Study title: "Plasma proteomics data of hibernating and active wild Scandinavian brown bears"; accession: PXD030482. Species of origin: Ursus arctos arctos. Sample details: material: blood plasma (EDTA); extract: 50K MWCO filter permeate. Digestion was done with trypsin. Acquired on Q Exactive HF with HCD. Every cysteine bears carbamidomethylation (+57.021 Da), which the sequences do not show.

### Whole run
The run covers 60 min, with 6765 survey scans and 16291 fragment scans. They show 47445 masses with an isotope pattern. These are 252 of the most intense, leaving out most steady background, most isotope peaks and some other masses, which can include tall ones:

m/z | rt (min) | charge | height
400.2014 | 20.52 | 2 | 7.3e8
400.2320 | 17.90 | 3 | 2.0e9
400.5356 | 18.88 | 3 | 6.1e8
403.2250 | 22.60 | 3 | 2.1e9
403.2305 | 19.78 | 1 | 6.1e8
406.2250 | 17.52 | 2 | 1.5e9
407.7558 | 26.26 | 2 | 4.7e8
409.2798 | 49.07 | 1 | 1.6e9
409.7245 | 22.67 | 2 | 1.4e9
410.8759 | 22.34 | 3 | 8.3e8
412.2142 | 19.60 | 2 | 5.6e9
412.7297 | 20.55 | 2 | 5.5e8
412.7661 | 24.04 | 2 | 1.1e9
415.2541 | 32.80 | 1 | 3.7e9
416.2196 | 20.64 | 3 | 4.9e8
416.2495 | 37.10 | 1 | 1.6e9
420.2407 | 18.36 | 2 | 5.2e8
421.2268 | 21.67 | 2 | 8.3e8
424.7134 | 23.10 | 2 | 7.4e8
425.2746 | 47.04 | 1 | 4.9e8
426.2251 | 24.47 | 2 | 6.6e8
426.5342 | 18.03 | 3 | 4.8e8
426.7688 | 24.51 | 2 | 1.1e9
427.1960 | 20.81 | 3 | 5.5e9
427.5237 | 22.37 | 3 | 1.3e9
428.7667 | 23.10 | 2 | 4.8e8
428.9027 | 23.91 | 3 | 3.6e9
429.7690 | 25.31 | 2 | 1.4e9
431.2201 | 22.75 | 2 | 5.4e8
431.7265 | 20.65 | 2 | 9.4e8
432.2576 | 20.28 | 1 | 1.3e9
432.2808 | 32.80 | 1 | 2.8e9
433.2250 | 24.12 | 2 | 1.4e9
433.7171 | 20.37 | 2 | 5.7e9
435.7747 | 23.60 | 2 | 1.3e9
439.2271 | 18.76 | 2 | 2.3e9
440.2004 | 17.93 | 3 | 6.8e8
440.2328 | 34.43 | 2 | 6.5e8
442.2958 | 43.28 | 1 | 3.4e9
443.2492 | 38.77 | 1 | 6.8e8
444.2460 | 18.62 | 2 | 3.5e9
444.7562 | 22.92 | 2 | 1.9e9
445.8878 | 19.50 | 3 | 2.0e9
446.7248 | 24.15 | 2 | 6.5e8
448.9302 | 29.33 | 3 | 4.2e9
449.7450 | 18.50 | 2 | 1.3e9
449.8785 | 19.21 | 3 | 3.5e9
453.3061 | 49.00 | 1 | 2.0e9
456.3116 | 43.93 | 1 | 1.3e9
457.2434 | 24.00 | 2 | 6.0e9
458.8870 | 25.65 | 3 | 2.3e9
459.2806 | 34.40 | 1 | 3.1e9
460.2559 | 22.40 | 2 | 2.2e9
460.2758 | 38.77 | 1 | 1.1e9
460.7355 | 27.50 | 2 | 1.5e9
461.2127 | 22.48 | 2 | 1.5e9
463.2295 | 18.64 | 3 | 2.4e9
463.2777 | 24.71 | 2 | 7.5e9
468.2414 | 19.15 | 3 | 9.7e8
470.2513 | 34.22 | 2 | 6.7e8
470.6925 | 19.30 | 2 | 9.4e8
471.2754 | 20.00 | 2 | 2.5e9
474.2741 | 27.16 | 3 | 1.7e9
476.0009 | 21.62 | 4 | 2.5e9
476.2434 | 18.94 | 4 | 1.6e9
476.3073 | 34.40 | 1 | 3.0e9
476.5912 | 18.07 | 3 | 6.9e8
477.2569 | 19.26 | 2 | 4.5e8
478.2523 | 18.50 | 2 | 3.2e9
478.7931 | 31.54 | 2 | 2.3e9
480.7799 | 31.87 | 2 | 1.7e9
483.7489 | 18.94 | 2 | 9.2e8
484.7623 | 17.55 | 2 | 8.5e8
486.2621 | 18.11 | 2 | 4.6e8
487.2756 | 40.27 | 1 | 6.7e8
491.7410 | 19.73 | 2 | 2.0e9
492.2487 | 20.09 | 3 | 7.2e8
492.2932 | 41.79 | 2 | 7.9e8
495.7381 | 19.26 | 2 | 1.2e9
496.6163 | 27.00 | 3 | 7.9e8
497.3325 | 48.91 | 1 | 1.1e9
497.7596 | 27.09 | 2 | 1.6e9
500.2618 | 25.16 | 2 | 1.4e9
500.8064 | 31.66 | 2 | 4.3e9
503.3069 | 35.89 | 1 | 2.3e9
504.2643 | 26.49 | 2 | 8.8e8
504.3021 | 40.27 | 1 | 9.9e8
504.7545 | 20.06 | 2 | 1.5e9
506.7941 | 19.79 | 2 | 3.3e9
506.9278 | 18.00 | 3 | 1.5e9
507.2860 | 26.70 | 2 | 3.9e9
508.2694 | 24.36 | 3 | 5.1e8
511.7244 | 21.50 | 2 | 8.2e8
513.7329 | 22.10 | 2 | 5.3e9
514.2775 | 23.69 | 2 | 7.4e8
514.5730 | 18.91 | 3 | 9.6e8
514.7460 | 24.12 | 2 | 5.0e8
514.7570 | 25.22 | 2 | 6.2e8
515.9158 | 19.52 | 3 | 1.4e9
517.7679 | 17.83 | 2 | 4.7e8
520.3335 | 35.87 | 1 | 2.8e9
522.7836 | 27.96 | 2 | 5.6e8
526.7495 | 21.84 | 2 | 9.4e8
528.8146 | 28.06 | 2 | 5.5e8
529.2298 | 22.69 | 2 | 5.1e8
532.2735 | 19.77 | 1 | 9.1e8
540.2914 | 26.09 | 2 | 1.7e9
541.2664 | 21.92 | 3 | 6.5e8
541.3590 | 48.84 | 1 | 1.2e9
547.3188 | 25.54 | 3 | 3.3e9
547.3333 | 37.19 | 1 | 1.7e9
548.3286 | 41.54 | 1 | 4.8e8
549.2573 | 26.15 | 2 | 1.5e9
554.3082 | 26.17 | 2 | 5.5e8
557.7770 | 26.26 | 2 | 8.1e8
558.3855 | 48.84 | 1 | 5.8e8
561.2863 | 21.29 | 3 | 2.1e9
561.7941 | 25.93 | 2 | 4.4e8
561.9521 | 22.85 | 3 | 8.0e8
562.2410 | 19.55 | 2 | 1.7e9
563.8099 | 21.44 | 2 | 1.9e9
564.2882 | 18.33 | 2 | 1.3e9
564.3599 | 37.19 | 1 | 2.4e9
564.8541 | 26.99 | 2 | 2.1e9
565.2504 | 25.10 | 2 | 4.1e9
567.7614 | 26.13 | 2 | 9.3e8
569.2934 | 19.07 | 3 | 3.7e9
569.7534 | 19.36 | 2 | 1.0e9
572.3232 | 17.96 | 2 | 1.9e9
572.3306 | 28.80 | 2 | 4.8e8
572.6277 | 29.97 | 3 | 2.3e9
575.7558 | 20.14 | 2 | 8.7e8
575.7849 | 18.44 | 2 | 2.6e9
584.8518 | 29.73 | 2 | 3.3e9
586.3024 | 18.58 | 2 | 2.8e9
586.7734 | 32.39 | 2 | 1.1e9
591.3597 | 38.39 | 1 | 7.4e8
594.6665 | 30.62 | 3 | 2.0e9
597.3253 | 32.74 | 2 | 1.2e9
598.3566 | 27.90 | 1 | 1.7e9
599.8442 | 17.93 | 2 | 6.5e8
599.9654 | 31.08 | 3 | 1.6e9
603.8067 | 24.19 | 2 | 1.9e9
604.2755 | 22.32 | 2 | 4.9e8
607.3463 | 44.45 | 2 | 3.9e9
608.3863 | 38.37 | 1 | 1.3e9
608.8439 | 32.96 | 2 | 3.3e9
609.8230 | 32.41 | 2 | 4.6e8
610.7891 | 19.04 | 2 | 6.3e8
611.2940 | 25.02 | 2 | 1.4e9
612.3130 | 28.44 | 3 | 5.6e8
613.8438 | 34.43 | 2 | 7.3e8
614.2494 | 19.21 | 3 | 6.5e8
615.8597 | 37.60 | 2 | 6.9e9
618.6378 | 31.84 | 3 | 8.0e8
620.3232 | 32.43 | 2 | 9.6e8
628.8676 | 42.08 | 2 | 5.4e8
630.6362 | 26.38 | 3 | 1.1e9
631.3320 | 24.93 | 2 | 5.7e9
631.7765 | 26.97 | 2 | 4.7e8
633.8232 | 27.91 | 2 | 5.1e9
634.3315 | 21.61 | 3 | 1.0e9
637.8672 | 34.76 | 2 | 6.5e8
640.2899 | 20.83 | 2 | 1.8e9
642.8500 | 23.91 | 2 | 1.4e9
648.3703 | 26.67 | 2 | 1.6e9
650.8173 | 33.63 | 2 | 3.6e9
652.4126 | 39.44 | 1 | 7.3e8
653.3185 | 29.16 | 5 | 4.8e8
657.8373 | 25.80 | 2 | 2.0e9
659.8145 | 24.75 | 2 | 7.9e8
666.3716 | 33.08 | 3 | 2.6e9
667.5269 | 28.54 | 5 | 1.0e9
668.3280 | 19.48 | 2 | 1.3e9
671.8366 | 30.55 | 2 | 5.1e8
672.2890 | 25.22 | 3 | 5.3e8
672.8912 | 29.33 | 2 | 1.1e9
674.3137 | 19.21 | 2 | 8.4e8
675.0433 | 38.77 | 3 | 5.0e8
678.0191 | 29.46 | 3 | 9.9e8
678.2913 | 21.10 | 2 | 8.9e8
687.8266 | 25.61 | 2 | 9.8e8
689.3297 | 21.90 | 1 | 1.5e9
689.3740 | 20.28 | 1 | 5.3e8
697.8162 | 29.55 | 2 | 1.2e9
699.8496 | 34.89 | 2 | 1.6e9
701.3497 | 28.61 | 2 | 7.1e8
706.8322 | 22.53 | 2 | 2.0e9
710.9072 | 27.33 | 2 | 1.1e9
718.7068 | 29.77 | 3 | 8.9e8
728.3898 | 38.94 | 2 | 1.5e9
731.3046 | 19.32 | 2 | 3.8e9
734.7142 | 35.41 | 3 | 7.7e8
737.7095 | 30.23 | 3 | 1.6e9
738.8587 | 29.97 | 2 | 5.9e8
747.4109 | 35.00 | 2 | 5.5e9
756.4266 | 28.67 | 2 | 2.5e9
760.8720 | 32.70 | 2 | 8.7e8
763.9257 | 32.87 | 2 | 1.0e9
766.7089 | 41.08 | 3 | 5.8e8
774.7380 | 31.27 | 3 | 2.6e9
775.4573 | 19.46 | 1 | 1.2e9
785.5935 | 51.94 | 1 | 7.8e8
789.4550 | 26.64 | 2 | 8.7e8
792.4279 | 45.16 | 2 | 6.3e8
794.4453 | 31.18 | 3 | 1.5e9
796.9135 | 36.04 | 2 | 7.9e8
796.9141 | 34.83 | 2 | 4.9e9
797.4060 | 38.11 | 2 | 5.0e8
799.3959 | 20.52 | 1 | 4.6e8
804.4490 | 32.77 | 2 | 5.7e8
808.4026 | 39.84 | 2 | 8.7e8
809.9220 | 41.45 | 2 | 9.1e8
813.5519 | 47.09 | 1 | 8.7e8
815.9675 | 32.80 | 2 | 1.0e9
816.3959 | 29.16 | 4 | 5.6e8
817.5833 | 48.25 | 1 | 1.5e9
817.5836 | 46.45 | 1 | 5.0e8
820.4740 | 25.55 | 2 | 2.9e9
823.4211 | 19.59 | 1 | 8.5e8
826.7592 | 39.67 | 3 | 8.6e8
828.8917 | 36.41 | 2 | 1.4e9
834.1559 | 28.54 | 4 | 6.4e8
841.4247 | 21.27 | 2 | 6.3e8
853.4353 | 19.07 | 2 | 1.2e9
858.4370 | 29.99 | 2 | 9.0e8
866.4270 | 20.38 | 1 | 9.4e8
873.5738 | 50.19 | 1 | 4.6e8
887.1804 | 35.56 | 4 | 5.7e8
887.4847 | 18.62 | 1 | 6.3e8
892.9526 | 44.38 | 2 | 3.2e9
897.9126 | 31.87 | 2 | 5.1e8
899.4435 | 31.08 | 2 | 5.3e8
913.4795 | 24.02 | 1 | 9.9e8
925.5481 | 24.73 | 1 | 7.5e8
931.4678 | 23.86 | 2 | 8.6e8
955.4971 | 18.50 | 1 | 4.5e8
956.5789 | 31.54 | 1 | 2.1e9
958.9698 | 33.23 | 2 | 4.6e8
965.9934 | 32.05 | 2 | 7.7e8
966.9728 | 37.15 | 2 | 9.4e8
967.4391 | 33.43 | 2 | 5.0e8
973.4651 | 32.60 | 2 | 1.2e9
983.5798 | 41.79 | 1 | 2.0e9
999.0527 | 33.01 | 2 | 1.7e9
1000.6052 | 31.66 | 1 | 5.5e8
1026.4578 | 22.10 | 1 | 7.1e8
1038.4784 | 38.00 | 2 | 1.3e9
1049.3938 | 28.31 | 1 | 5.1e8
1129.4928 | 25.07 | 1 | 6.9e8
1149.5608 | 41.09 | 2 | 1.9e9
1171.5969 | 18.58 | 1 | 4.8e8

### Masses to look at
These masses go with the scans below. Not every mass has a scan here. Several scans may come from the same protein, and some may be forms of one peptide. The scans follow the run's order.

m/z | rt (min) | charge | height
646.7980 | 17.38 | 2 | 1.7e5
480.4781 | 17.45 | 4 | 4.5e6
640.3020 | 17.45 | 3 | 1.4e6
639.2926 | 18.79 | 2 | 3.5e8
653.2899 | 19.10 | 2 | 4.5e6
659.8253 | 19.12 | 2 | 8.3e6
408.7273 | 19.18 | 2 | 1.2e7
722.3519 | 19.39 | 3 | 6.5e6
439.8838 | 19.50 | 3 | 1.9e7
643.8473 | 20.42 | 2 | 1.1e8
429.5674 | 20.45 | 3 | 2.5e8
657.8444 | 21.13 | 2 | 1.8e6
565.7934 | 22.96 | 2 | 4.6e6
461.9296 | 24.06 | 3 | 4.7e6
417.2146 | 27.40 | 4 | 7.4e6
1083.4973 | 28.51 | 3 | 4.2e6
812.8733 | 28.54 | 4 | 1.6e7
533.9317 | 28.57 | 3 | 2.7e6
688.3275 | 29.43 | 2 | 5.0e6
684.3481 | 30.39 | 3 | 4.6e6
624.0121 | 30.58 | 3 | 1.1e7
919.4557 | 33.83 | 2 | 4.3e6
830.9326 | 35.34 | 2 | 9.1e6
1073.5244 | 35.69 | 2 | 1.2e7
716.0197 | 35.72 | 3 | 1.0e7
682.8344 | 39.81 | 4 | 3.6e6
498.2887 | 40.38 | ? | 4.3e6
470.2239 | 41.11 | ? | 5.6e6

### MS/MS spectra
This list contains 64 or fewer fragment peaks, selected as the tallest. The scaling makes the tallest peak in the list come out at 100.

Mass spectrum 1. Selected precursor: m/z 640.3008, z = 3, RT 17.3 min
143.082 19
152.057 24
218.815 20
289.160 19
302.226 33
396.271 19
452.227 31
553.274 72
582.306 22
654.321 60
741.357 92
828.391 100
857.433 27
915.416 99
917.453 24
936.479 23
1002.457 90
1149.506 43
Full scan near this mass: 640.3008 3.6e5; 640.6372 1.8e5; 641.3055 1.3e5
ID: TSTHSKQFSSSSTTYNR, secure
Labelled peaks: y2+ 289.160; y3+ 452.227; y4+ 553.274; y5+ 654.321; y6+ 741.357; y7+ 828.391; y8+ 915.416; y9+ 1002.457; y10+ 1149.506; b8+ 917.453

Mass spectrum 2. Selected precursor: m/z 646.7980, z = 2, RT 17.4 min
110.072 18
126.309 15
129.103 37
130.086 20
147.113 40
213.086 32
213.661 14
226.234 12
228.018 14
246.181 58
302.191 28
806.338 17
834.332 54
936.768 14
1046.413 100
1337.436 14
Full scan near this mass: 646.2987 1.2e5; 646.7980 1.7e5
ID: RACGCASAPDVK with an M+1 precursor, probable
Labelled peaks: y1+ 147.113; y2+ 246.181; b8+ 834.332; b10+ 1046.413; y1-H2O+ 129.103; y1-NH3+ 130.086; a8+ 806.338; int(PD) 213.086

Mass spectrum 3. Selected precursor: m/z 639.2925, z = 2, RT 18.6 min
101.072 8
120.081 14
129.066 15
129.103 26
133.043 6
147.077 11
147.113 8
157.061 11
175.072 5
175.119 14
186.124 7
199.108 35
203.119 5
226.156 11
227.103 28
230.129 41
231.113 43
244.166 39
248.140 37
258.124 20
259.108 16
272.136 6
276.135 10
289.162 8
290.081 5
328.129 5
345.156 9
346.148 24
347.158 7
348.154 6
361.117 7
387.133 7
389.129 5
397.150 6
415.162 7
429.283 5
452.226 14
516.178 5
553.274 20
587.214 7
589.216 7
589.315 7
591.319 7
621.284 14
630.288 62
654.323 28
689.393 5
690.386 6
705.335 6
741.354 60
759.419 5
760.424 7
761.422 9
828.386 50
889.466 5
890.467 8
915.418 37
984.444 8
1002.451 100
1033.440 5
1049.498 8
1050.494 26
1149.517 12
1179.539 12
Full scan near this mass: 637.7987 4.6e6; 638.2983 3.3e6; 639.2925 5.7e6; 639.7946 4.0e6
Against scan 1, this peptide measures about 641.31 Da lighter. The peaks in common include that scan's y3+, y4+, y5+, y6+, y7+, y8+, y9+ and y10+.
ID: QFSSSSTTYNR, secure
Labelled peaks: y1+ 175.119; y2+ 289.162; y3+ 452.226; y4+ 553.274; y5+ 654.323; y6+ 741.354; y7+ 828.386; y8+ 915.418; y9+ 1002.451; y10+ 1149.517; b2+ 276.135; y2-NH3+ 272.136; y9-H2O+ 984.444; b2-H2O+ 258.124; b2-NH3+ 259.108; b3-H2O+ 345.156; a1+ 101.072; a2+ 248.140; p-H2O++ 630.288; int(SS-CO) 147.077; int(SS-H2O) 157.061; int(SS) 175.072; F immonium 120.081

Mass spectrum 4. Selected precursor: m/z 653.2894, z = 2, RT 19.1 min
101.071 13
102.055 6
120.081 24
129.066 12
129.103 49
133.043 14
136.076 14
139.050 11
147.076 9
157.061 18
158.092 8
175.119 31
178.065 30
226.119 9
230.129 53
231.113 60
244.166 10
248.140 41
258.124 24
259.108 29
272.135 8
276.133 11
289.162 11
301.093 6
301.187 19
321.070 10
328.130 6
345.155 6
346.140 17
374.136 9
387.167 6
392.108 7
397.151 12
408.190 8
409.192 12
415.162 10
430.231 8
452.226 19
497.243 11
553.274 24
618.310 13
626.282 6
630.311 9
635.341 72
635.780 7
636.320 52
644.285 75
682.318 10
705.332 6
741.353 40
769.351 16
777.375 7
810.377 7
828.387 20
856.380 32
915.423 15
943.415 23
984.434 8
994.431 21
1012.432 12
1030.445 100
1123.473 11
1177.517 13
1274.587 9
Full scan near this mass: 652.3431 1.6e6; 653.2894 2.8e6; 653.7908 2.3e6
ID: QFSSSST[+27.9949]TYNR, uncertain / QFSS[+27.9949]SSTTYNR, uncertain / QFSSS[+27.9949]STTYNR, outside chance
Localization is not certain.
Labelled peaks for the first candidate: y1+ 175.119; y2+ 289.162; y3+ 452.226; y4+ 553.274; y5+ 682.318; y6+ 769.351; y7+ 856.380; y8+ 943.415; y9+ 1030.445; y10+ 1177.517; b2+ 276.133; y1-NH3+ 158.092; y2-NH3+ 272.135; y9-H2O+ 1012.432; b2-H2O+ 258.124; b2-NH3+ 259.108; b3-H2O+ 345.155; b3-NH3+ 346.140; a1+ 101.071; a2+ 248.140; p-H2O++ 644.285; F immonium 120.081; Y immonium 136.076

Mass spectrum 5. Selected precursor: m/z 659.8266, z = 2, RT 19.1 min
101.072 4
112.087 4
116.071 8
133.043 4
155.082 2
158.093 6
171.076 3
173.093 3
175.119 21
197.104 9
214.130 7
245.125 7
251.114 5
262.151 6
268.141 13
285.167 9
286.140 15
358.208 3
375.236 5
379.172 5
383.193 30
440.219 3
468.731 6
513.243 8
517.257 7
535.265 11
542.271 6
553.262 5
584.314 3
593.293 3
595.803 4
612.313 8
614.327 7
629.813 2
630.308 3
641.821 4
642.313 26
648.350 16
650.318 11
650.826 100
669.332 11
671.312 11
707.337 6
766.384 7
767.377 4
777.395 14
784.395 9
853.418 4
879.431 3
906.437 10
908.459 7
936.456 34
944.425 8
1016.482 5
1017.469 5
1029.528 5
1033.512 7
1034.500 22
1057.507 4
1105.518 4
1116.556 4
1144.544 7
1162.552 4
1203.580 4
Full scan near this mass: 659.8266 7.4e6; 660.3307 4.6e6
ID: QRQEELCLSR, probable
Labelled peaks: y1+ 175.119; y2+ 262.151; y3+ 375.236; y4+ 535.265; y5+ 648.350; y6+ 777.395; y7+ 906.437; y8+ 1034.500; y9++ 595.803; b2+ 285.167; b4+ 542.271; b5+ 671.312; b6+ 784.395; b7+ 944.425; b8+ 1057.507; b9+ 1144.544; y1-NH3+ 158.093; y2-NH3+ 245.125; y3-NH3+ 358.208; y4-H2O+ 517.257; y8-H2O+ 1016.482; y8-NH3+ 1017.469; b2-NH3+ 268.141; b6-H2O+ 766.384; b6-NH3+ 767.377; a1+ 101.072; a9+ 1116.556; p-H2O++ 650.826; R-NH3 immonium 112.087; C(cam) immonium 133.043

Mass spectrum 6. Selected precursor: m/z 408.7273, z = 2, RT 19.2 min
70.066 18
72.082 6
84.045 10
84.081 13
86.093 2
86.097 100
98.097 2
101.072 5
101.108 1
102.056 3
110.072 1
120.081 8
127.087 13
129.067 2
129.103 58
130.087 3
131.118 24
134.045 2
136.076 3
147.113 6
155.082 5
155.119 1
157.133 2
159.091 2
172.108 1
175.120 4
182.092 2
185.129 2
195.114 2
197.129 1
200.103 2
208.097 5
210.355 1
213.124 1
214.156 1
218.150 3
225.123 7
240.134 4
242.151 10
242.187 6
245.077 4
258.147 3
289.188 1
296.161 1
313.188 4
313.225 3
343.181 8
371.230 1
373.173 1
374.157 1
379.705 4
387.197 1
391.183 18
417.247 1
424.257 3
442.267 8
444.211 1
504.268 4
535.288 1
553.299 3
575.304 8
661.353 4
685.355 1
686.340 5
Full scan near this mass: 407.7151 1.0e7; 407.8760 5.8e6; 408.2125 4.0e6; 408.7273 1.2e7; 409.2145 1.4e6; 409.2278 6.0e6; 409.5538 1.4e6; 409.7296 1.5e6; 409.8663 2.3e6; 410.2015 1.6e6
ID: QLADLEK, uncertain / QLALDEK, outside chance
The order of two neighbouring residues is in doubt.
Labelled peaks for the first candidate: y1+ 147.113; y4+ 504.268; y5+ 575.304; b2+ 242.151; b3+ 313.188; y1-H2O+ 129.103; y1-NH3+ 130.087; y2-H2O+ 258.147; y3-H2O+ 371.230; b2-NH3+ 225.123; b3-NH3+ 296.161; a1+ 101.072; a2+ 214.156; E-H2O immonium 84.045; K-NH3 immonium 84.081; L/I immonium 86.097; K immonium 101.108; E immonium 102.056

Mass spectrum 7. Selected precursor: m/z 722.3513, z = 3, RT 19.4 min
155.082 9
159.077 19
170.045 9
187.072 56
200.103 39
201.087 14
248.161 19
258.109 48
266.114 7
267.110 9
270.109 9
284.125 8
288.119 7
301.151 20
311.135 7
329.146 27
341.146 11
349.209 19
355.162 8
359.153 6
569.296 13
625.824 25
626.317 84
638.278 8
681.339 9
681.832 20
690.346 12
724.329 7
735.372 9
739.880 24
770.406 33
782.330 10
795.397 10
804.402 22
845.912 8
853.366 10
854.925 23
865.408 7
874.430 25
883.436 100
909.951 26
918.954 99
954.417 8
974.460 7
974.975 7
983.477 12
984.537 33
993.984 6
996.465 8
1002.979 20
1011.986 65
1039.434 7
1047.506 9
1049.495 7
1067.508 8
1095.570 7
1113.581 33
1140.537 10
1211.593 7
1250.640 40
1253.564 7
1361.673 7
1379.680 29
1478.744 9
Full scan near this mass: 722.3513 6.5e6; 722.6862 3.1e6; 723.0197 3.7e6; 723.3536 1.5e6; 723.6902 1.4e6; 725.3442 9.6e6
ID: no confident match

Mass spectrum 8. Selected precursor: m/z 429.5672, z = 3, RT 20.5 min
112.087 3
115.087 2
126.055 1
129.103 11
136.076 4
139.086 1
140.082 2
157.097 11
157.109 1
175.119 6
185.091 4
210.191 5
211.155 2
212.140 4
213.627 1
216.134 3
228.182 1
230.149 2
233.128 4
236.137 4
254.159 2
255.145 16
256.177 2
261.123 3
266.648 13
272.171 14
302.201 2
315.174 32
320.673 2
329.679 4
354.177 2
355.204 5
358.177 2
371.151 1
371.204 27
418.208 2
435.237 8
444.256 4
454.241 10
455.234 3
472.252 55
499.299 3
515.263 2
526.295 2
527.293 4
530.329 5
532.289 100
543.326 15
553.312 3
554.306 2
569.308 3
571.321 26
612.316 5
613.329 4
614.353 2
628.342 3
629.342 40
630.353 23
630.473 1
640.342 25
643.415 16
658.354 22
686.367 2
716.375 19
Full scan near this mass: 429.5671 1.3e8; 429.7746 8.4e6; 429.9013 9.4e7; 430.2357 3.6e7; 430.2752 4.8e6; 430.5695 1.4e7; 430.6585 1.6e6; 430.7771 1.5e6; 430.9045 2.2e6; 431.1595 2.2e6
ID: RVDTVSPPYPR, secure
Labelled peaks: y1+ 175.119; y2+ 272.171; y3+ 435.237; y4+ 532.289; y4++ 266.648; y5+ 629.342; y5++ 315.174; y6+ 716.375; b2+ 256.177; b3+ 371.204; b4+ 472.252; b5+ 571.321; b6+ 658.354; b6++ 329.679; y1-H2O+ 157.109; y2-H2O+ 254.159; y2-NH3+ 255.145; y3-NH3+ 418.208; y4-NH3+ 515.263; y5-NH3+ 612.316; b3-NH3+ 354.177; b4-H2O+ 454.241; b5-H2O+ 553.312; b6-H2O+ 640.342; b6-H2O++ 320.673; a2+ 228.182; a4+ 444.256; a5+ 543.326; int(SP-CO) 157.097; int(SP) 185.091; int(PY-CO) 233.128; int(PY) 261.123; int(PPY) 358.177; R-NH3 immonium 112.087; Y immonium 136.076

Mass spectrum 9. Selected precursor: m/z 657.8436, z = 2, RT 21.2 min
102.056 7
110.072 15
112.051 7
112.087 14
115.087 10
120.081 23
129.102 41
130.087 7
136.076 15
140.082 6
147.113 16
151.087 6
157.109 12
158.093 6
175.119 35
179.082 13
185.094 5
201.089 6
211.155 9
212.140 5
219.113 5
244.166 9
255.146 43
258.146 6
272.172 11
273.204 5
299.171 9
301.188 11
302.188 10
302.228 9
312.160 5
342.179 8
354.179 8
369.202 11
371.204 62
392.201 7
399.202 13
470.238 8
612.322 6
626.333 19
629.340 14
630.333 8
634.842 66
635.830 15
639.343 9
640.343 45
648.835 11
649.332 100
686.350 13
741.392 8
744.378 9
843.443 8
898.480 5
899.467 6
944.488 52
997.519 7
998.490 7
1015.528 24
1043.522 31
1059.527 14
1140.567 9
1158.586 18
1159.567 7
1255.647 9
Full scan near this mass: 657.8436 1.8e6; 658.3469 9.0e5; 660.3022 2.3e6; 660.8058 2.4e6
Against scan 8, the neutral mass is about 27.99 Da heavier. Recurring here: that scan's b3+, y1+, y2+ and y5+. Moved by the same mass: that scan's b6+ to 686.350, y6+ to 744.378.
ID: RVDTVS[+27.9949]PPYPR, probable
Labelled peaks: y1+ 175.119; y2+ 272.172; y5+ 629.340; y6+ 744.378; y7+ 843.443; y8+ 944.488; y9+ 1059.527; y10+ 1158.586; b3+ 371.204; b6+ 686.350; b7++ 392.201; b9+ 1043.522; b10+ 1140.567; y1-H2O+ 157.109; y1-NH3+ 158.093; y2-NH3+ 255.146; y5-NH3+ 612.322; b3-NH3+ 354.179; a9+ 1015.528; p-H2O++ 648.835; p-NH3++ 649.332; int(VS[+27.9949]P) 312.160; R-NH3 immonium 112.087; Y immonium 136.076

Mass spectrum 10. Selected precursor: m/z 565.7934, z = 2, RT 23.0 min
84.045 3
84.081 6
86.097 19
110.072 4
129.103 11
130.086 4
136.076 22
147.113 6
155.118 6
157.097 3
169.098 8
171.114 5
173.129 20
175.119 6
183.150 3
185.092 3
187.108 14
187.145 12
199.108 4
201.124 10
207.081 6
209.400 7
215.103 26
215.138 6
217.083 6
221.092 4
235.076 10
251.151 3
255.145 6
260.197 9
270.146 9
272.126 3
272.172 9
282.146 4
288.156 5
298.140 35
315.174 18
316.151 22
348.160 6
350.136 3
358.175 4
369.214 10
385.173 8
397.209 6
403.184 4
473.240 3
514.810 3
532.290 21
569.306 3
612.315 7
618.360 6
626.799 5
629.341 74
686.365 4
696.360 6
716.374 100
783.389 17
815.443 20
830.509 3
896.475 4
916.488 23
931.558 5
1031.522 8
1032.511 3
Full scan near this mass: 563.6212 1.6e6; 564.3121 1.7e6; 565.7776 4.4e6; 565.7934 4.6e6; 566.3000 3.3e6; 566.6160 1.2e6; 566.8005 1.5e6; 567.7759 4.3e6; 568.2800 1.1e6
Against scan 8, the neutral mass is about 156.11 Da lighter. Recurring here: that scan's y1+, y2+, y4+, y5+, y5++ and y6+. Shifted by that mass: scan 8's b3+ to 215.103 (b2+ here), b4+ to 316.151 (b3+ here).
ID: VDTVSPPYPR, probable
Labelled peaks: y1+ 175.119; y2+ 272.172; y4+ 532.290; y5+ 629.341; y5++ 315.174; y6+ 716.374; y7+ 815.443; y8+ 916.488; y9+ 1031.522; b2+ 215.103; b3+ 316.151; b7+ 696.360; y2-NH3+ 255.145; y5-NH3+ 612.315; b3-H2O+ 298.140; b4-H2O+ 397.209; a2+ 187.108; a3+ 288.156; int(SP-CO) 157.097; int(TV-CO) 173.129; int(SP) 185.092; int(TV) 201.124; int(DT) 217.083; int(SPP) 282.146; int(PPY) 358.175; int(DTVS) 403.184; Y immonium 136.076

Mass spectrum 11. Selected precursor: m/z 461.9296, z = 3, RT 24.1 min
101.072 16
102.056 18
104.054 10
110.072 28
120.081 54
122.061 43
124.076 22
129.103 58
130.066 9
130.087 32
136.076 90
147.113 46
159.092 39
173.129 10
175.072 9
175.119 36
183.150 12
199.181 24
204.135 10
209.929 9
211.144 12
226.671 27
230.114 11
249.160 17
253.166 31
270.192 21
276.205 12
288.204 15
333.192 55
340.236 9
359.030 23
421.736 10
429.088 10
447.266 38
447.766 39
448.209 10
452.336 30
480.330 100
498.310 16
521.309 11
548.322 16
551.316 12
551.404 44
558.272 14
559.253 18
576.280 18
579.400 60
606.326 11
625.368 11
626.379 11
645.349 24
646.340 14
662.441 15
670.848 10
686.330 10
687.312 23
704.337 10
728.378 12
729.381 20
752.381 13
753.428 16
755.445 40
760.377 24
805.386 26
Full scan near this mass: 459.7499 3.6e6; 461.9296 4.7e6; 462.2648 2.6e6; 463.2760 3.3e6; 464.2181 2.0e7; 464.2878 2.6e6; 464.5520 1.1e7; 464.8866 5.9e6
ID: IRPLVTQQDWK, secure
Labelled peaks: y1+ 147.113; y2+ 333.192; y4+ 576.280; y5+ 704.337; y6+ 805.386; b2+ 270.192; b4+ 480.330; b5+ 579.400; y1-H2O+ 129.103; y1-NH3+ 130.087; y4-H2O+ 558.272; y4-NH3+ 559.253; y5-H2O+ 686.330; y5-NH3+ 687.312; b2-NH3+ 253.166; b3-H2O++ 175.119; b6-H2O+ 662.441; a4+ 452.336; a5+ 551.404; Q immonium 101.072; W immonium 159.092

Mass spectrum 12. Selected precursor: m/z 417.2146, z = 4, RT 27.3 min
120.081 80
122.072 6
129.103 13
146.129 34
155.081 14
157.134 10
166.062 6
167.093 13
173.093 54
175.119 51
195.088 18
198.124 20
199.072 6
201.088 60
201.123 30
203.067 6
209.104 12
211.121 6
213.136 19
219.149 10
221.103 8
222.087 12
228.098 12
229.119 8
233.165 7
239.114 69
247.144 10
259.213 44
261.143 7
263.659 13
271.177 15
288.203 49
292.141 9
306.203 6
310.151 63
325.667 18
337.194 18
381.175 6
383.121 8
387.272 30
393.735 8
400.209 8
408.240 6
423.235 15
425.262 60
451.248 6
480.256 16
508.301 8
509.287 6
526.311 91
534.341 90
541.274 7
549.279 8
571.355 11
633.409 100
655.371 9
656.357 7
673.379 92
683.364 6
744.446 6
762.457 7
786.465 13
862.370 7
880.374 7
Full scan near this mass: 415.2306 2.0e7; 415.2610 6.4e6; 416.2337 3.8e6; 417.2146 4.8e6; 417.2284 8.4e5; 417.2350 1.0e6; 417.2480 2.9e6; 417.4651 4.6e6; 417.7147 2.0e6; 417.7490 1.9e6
ID: THALGS[-18.0106]ESDIFTHLR, outside chance / THALGSES[-18.0106]DIFTHLR, outside chance / THALGSE[-18.0106]SDIFTHLR, outside chance / THALGSESD[-18.0106]IFTHLR, outside chance
Localization is not certain.
Labelled peaks for the first candidate: y1+ 175.119; y2+ 288.203; y3+ 425.262; y3++ 213.136; y4+ 526.311; y4++ 263.659; y5+ 673.379; y5++ 337.194; y6+ 786.465; y6++ 393.735; y7++ 451.248; b2+ 239.114; b3+ 310.151; b4+ 423.235; b5+ 480.256; b6+ 549.279; b9+ 880.374; y2-NH3+ 271.177; y3-NH3+ 408.240; y4-H2O+ 508.301; y4-NH3+ 509.287; y5-H2O+ 655.371; y5-NH3+ 656.357; b2-H2O+ 221.103; b3-H2O+ 292.141; b9-H2O+ 862.370; a2+ 211.121; int(S[-18.0106]E) 199.072; int(DI-CO) 201.123; int(SD) 203.067; int(HA) 209.104; int(DI) 229.119; F immonium 120.081

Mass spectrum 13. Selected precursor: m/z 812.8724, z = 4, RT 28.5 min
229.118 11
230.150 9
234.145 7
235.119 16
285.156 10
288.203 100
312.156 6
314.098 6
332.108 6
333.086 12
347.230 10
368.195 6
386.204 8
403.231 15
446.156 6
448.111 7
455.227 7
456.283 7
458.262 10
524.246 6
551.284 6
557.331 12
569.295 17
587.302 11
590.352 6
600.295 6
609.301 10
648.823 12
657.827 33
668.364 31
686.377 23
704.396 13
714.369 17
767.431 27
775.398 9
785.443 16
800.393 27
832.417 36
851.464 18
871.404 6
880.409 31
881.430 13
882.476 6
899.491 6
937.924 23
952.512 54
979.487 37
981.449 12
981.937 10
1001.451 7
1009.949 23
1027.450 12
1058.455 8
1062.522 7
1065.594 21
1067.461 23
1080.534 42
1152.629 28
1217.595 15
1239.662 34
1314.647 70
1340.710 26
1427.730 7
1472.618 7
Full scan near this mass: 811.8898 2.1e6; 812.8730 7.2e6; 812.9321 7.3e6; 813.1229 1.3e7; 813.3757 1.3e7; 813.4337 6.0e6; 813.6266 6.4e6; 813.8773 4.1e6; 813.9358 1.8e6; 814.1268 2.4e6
ID: EVTKEVVNSEDGSDCGDLPHTFGGSLDDIR, secure
Labelled peaks: y2+ 288.203; y3+ 403.231; y7+ 775.398; y8+ 832.417; y9+ 979.487; y10+ 1080.534; y11+ 1217.595; y11++ 609.301; y12+ 1314.647; y12++ 657.827; y13+ 1427.730; y13++ 714.369; y15++ 800.393; y16++ 880.409; y17++ 937.924; y19++ 1009.949; y20++ 1067.461; b2+ 229.118; b4+ 458.262; b5+ 587.302; b6+ 686.377; b7+ 785.443; b8+ 899.491; y3-NH3+ 386.204; y10-H2O+ 1062.522; y11-H2O++ 600.295; y12-H2O++ 648.823; y16-H2O++ 871.404; y20-H2O++ 1058.455; b3-H2O+ 312.156; b5-H2O+ 569.295; b6-H2O+ 668.364; b7-H2O+ 767.431; int(TK) 230.150; int(PH) 235.119; int(SED-H2O) 314.098; int(SED) 332.108; int(DCG) 333.086; int(NSED) 446.156; int(DCGD) 448.111; int(KEVV) 456.283

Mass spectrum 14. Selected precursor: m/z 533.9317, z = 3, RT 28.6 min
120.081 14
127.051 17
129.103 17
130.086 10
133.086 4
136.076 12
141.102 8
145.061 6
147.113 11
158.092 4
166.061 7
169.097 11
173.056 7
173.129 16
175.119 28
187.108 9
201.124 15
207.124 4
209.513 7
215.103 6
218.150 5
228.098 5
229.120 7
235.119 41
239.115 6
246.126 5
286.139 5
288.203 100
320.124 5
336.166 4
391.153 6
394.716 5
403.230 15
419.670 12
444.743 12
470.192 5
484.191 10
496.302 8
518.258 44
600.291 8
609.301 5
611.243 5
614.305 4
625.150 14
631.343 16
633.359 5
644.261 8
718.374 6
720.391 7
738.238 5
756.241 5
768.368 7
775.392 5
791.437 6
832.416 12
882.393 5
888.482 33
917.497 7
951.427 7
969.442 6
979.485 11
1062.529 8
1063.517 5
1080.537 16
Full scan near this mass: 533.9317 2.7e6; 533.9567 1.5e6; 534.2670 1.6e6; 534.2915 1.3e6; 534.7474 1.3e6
Compared with scan 13, this peptide measures about 1648.69 Da lighter. Shared peaks include scan 13's y2+, y3+, y7+, y8+, y9+, y10+ and y11++.
ID: GDLPHTFGGSLDDIR, secure
Labelled peaks: y1+ 175.119; y2+ 288.203; y3+ 403.230; y4+ 518.258; y5+ 631.343; y6+ 718.374; y7+ 775.392; y8+ 832.416; y9+ 979.485; y10+ 1080.537; y11++ 609.301; b2+ 173.056; b3+ 286.139; b7+ 768.368; b10+ 969.442; y1-NH3+ 158.092; y10-H2O+ 1062.529; y10-NH3+ 1063.517; y11-H2O++ 600.291; b10-H2O+ 951.427; a2+ 145.061; int(SL-CO) 173.129; int(SL) 201.124; int(PH-CO) 207.124; int(DL) 229.120; int(PH) 235.119; int(HT) 239.115; int(PHT) 336.166; F immonium 120.081

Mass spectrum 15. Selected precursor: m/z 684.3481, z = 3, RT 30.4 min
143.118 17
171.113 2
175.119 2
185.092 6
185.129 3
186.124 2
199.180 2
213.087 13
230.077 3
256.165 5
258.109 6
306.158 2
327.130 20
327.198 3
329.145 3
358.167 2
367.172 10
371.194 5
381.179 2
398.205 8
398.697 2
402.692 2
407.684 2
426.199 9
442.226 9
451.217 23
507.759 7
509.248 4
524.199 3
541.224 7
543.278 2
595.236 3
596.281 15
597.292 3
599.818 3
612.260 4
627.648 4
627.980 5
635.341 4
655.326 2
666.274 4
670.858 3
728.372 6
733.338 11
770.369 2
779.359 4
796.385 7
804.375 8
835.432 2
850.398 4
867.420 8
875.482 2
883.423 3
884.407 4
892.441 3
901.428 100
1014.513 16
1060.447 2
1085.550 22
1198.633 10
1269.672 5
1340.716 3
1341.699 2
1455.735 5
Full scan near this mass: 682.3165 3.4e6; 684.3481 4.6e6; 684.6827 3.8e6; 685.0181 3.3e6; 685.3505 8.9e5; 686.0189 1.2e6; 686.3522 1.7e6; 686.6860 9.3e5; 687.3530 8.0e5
ID: GIPDNVDAALALPAHSYNGR, secure
Labelled peaks: y1+ 175.119; y4+ 509.248; y5+ 596.281; y6+ 733.338; y6++ 367.172; y7+ 804.375; y7++ 402.692; y8+ 901.428; y8++ 451.217; y9+ 1014.513; y9++ 507.759; y10+ 1085.550; y10++ 543.278; y11+ 1198.633; y11++ 599.818; y12+ 1269.672; y12++ 635.341; y13+ 1340.716; y13++ 670.858; y17++ 892.441; y18+++ 627.648; b2+ 171.113; y6-H2O++ 358.167; y8-H2O+ 883.423; y8-NH3+ 884.407; a2+ 143.118; int(PD-CO) 185.092; int(AL) 185.129; int(PD) 213.087; int(DN) 230.077; int(AAL) 256.165; int(DAA) 258.109; int(PAH) 306.158; int(PDN) 327.130; int(DNV) 329.145; int(DAAL) 371.194; int(PDNV) 426.199; int(PDNVD) 541.224; int(PDNVDA) 612.260; y18+++ M+1 627.980

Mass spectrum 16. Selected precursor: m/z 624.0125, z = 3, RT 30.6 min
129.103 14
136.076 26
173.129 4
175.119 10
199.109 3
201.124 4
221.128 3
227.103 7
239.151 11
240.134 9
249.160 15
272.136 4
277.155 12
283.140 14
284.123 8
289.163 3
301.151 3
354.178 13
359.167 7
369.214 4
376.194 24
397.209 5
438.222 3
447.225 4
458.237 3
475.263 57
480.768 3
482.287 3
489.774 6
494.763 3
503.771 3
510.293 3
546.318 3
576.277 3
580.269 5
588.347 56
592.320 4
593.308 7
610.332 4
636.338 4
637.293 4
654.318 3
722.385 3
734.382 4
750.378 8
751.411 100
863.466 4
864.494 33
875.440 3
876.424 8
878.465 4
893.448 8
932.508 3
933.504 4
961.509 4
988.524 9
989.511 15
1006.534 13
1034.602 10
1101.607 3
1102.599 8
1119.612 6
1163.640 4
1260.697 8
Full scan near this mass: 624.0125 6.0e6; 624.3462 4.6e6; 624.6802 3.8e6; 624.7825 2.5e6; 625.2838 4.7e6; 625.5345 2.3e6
ID: QKPGQAPEGLIYLVSNR, secure
Labelled peaks: y1+ 175.119; y2+ 289.163; y3+ 376.194; y4+ 475.263; y5+ 588.347; y6+ 751.411; y7+ 864.494; y9+ 1034.602; y10+ 1163.640; y11+ 1260.697; b6+ 610.332; b9+ 893.448; b9++ 447.225; b10+ 1006.534; b10++ 503.771; b11+ 1119.612; y2-NH3+ 272.136; y3-NH3+ 359.167; y4-NH3+ 458.237; y6-NH3+ 734.382; b2-H2O+ 239.151; b2-NH3+ 240.134; b6-H2O+ 592.320; b6-NH3+ 593.308; b9-H2O+ 875.440; b9-NH3+ 876.424; b9-H2O++ 438.222; b10-H2O+ 988.524; b10-NH3+ 989.511; b10-H2O++ 494.763; b11-H2O+ 1101.607; b11-NH3+ 1102.599; int(PE-CO) 199.109; int(PE) 227.103; int(IY-CO) 249.160; int(IY) 277.155; int(PGQ) 283.140; int(PEG) 284.123; int(VSN) 301.151; int(PGQA) 354.178; int(PEGL) 397.209; int(PEGLI) 510.293; Y immonium 136.076

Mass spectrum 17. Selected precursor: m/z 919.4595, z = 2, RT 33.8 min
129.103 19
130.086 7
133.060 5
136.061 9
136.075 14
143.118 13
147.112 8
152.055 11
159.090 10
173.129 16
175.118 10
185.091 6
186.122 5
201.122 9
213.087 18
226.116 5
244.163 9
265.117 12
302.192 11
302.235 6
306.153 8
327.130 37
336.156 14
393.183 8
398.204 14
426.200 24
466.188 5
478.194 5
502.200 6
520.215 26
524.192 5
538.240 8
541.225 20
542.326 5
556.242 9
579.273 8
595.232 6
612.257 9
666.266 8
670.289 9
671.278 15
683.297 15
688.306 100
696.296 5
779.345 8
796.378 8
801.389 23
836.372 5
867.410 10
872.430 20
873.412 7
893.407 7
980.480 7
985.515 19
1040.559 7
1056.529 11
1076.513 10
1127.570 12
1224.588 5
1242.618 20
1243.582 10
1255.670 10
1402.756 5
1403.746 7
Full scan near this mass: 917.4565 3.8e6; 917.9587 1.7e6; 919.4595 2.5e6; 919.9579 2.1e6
Relative to scan 15, the neutral mass is about 213.12 Da lighter. Shifted by that mass: that scan's y6+ to 520.215 (y4+ here), y8+ to 688.306 (y6+ here), y9+ to 801.389 (y7+ here), y10+ to 872.430 (y8+ here), y11+ to 985.515 (y9+ here).
ID: GIPDNVDAALALPAHSYN, secure
Labelled peaks: y1+ 133.060; y4+ 520.215; y6+ 688.306; y7+ 801.389; y8+ 872.430; y9+ 985.515; y10+ 1056.529; y11+ 1127.570; y12+ 1242.618; y4-H2O+ 502.200; y6-H2O+ 670.289; y6-NH3+ 671.278; y12-H2O+ 1224.588; b6-NH3+ 579.273; b9-NH3+ 836.372; a2+ 143.118; int(PDN) 327.130; int(PDNV) 426.200; int(PDNVD) 541.225; Y immonium 136.075

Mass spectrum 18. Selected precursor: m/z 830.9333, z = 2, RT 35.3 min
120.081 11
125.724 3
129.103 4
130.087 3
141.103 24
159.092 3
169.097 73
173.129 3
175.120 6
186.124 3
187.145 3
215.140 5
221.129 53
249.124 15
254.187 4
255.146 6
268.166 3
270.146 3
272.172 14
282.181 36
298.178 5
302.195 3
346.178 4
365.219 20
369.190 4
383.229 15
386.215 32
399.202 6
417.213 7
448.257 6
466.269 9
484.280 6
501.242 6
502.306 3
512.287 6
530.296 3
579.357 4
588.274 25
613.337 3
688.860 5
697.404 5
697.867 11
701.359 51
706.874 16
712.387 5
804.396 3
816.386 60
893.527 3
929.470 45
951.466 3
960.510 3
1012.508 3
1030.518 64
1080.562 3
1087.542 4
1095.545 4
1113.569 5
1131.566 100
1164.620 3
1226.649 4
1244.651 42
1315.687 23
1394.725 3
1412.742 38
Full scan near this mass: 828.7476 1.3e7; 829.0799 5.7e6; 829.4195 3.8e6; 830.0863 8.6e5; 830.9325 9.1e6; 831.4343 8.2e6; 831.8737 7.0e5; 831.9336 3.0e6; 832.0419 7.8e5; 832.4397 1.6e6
ID: TFPALTTLDLSDNPR, secure
Labelled peaks: y1+ 175.120; y2+ 272.172; y3+ 386.215; y4+ 501.242; y5+ 588.274; y6+ 701.359; y7+ 816.386; y8+ 929.470; y9+ 1030.518; y10+ 1131.566; y11+ 1244.651; y12+ 1315.687; y13+ 1412.742; y13++ 706.874; b2+ 249.124; b3+ 346.178; b4+ 417.213; b5+ 530.296; b9+ 960.510; y2-NH3+ 255.146; y3-NH3+ 369.190; y9-H2O+ 1012.508; y11-H2O+ 1226.649; y13-H2O+ 1394.725; y13-H2O++ 697.867; b4-H2O+ 399.202; b5-H2O+ 512.287; b6-H2O+ 613.337; a2+ 221.129; a5+ 502.306; int(PA-CO) 141.103; int(PA) 169.097; int(LT-CO) 187.145; int(LT) 215.140; int(PAL) 282.181; int(PALT) 383.229; int(PALTT) 484.280; F immonium 120.081

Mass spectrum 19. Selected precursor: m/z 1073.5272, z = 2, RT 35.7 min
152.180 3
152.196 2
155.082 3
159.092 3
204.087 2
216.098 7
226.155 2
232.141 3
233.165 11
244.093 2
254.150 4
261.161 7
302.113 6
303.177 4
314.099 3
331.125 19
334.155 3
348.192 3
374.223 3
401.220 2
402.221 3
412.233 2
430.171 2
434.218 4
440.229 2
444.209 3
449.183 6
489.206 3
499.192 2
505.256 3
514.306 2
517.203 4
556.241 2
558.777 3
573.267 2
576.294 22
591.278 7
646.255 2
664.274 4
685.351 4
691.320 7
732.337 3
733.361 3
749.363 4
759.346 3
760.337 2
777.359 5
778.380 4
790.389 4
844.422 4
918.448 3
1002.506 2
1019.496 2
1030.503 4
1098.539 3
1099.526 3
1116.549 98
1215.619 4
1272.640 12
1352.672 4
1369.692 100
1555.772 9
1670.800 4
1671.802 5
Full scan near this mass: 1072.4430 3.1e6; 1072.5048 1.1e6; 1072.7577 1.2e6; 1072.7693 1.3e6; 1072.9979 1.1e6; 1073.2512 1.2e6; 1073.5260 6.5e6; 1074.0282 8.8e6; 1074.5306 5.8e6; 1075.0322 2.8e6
ID: FISQDWPGVPTQVDAAMAGR, secure
Labelled peaks: y2+ 232.141; y3+ 303.177; y4+ 434.218; y5+ 505.256; y6+ 576.294; y7+ 691.320; y8+ 790.389; y9+ 918.448; y10+ 1019.496; y11+ 1116.549; y11++ 558.777; y12+ 1215.619; y13+ 1272.640; y14+ 1369.692; y14++ 685.351; y15+ 1555.772; y16+ 1670.800; b2+ 261.161; b3+ 348.192; b5+ 591.278; b6+ 777.359; b9+ 1030.503; y11-H2O+ 1098.539; y11-NH3+ 1099.526; y14-NH3+ 1352.672; b5-H2O+ 573.267; b6-H2O+ 759.346; b6-NH3+ 760.337; a2+ 233.165; a6+ 749.363; a9+ 1002.506; int(PG) 155.082; int(SQ) 216.098; int(QD) 244.093; int(PGV) 254.150; int(DW) 302.113; int(SQD) 331.125; int(QDW) 430.171; int(WPGV) 440.229; int(ISQD) 444.209; int(SQDW) 517.203; W immonium 159.092; y16+ M+1 1671.802

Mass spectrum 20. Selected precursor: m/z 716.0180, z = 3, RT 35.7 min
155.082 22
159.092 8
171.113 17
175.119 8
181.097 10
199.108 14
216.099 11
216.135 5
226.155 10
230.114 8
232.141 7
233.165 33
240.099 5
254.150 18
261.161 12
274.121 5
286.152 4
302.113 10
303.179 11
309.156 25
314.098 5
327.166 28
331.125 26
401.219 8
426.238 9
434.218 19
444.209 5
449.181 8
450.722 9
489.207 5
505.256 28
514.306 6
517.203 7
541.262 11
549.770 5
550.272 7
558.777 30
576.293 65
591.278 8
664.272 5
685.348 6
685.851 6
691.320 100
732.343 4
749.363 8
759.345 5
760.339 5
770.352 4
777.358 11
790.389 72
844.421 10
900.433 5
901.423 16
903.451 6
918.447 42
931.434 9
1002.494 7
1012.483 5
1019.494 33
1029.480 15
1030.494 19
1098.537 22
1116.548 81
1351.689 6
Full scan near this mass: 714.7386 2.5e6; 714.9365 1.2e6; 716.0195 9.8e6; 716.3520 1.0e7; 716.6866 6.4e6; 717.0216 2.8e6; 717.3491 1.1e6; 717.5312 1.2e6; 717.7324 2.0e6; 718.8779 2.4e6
The same neutral mass as scan 19, at another charge and at about the same time. Recurring here: that scan's y6+, y7+, y8+, y9+, y10+, y11+, y11++ and y14++.
ID: FISQDWPGVPTQVDAAMAGR, secure
Labelled peaks: y1+ 175.119; y2+ 232.141; y3+ 303.179; y4+ 434.218; y5+ 505.256; y6+ 576.293; y7+ 691.320; y8+ 790.389; y9+ 918.447; y10+ 1019.494; y11+ 1116.548; y11++ 558.777; y14++ 685.348; b2+ 261.161; b5+ 591.278; b6+ 777.358; b8+ 931.434; b9+ 1030.494; y3-NH3+ 286.152; y9-H2O+ 900.433; y9-NH3+ 901.423; y9-H2O++ 450.722; y11-H2O+ 1098.537; y11-H2O++ 549.770; y14-H2O+ 1351.689; b6-H2O+ 759.345; b9-H2O+ 1012.483; a2+ 233.165; a6+ 749.363; int(PG) 155.082; int(PT-CO) 171.113; int(PT-H2O) 181.097; int(PT) 199.108; int(SQ) 216.099; int(TQ) 230.114; int(PGV) 254.150; int(AAM) 274.121; int(DW) 302.113; int(PTQ-H2O) 309.156; int(PTQ) 327.166; int(SQD) 331.125; int(VPTQ) 426.238; int(ISQD) 444.209; int(SQDW) 517.203; int(PTQVD) 541.262; W immonium 159.092; y11-H2O++ M+1 550.272; y14++ M+1 685.851

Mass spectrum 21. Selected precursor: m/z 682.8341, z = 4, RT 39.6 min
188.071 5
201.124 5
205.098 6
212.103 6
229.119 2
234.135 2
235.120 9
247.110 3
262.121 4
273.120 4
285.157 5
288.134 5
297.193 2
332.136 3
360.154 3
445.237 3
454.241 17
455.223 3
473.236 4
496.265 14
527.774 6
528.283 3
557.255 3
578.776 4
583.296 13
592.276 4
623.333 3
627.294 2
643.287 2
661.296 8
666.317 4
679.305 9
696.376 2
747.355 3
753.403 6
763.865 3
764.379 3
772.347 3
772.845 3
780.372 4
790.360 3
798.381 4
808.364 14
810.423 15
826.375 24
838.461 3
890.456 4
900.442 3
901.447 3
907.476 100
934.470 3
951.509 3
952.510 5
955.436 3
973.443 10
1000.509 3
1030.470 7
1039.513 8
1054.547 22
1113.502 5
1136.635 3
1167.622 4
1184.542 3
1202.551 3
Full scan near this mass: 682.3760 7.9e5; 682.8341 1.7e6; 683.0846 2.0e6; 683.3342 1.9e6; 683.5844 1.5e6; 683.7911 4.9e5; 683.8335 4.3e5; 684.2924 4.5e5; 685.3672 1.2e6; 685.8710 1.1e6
ID: HPDLESFFGTASTGNIFPGGLSPSHR, secure
Labelled peaks: y4+ 496.265; y5+ 583.296; y6+ 696.376; y7+ 753.403; y8+ 810.423; y9+ 907.476; y9++ 454.241; y10+ 1054.547; y10++ 527.774; y11+ 1167.622; b2+ 235.120; b5+ 592.276; b6+ 679.305; b7+ 826.375; b8+ 973.443; b9+ 1030.470; b11+ 1202.551; y9-NH3+ 890.456; y9-H2O++ 445.237; b3-H2O+ 332.136; b6-H2O+ 661.296; b7-H2O+ 808.364; b8-H2O+ 955.436; b10-H2O+ 1113.502; b10-H2O++ 557.255; b11-H2O+ 1184.542; b15-H2O++ 772.347; b15-NH3++ 772.845; a7+ 798.381; int(LS) 201.124; int(FG) 205.098; int(PGG) 212.103; int(DL) 229.119; int(TGN) 273.120; int(GNI) 285.157; int(STGN) 360.154

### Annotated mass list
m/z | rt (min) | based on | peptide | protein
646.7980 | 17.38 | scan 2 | RACGCASAPDVK with an M+1 precursor | TNC
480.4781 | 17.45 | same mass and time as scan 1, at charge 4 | TSTHSKQFSSSSTTYNR | Fibrinogen alpha chain (A0A452RFM8)
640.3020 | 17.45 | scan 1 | TSTHSKQFSSSSTTYNR | Fibrinogen alpha chain (A0A452RFM8)
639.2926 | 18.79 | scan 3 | QFSSSSTTYNR | Fibrinogen alpha chain (A0A452RFM8)
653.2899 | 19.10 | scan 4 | QFSSSST[+27.9949]TYNR (site uncertain) | Fibrinogen alpha chain (A0A452RFM8)
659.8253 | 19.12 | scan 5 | QRQEELCLSR | RBP4
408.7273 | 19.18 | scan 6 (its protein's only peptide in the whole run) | QLADLEK (uncertain) | TRMT1L, if the peptide is right (rests on one peptide)
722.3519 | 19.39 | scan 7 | unassigned | -
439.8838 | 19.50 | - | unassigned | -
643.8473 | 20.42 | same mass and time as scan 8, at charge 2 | RVDTVSPPYPR | VTN
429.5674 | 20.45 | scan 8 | RVDTVSPPYPR | VTN
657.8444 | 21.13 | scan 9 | RVDTVS[+27.9949]PPYPR | VTN
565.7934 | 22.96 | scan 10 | VDTVSPPYPR | VTN
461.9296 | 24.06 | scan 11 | IRPLVTQQDWK | Fibrinogen alpha chain (A0A452RFM8)
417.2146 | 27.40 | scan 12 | THALGS[-18.0106]ESDIFTHLR (site uncertain) | Fibrinogen alpha chain (A0A452RFM8)
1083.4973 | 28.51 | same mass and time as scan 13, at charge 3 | EVTKEVVNSEDGSDCGDLPHTFGGSLDDIR | Fibrinogen alpha chain (A0A452RFM8)
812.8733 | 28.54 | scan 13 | EVTKEVVNSEDGSDCGDLPHTFGGSLDDIR | Fibrinogen alpha chain (A0A452RFM8)
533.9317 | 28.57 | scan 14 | GDLPHTFGGSLDDIR | Fibrinogen alpha chain (A0A452RFM8)
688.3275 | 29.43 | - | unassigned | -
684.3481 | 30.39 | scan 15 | GIPDNVDAALALPAHSYNGR | VTN
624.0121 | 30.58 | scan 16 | QKPGQAPEGLIYLVSNR | Ig-like domain-containing protein (A0A452TSE4)
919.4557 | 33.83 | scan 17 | GIPDNVDAALALPAHSYN | VTN
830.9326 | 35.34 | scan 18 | TFPALTTLDLSDNPR | CD14
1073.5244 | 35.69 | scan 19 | FISQDWPGVPTQVDAAMAGR | VTN
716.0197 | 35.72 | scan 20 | FISQDWPGVPTQVDAAMAGR | VTN
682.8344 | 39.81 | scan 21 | HPDLESFFGTASTGNIFPGGLSPSHR | Fibrinogen alpha chain (A0A452RFM8)
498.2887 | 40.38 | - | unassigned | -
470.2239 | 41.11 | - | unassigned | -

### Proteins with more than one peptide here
- Scans 1, 3, 4, 11, 12, 13, 14 and 21: 7 peptides of Fibrinogen alpha chain (A0A452RFM8, Ursus americanus). These scans cover residues 677-706, 709-734, 740-754, 764-780 and 1052-1062 of its 1064 residues.
- Scans 8, 9, 10, 15, 17, 19 and 20: 5 peptides of Vitronectin (VTN, A0A384CFD0, Ursus maritimus). These scans cover residues 241-260, 326-345 and 445-455 of its 470 residues.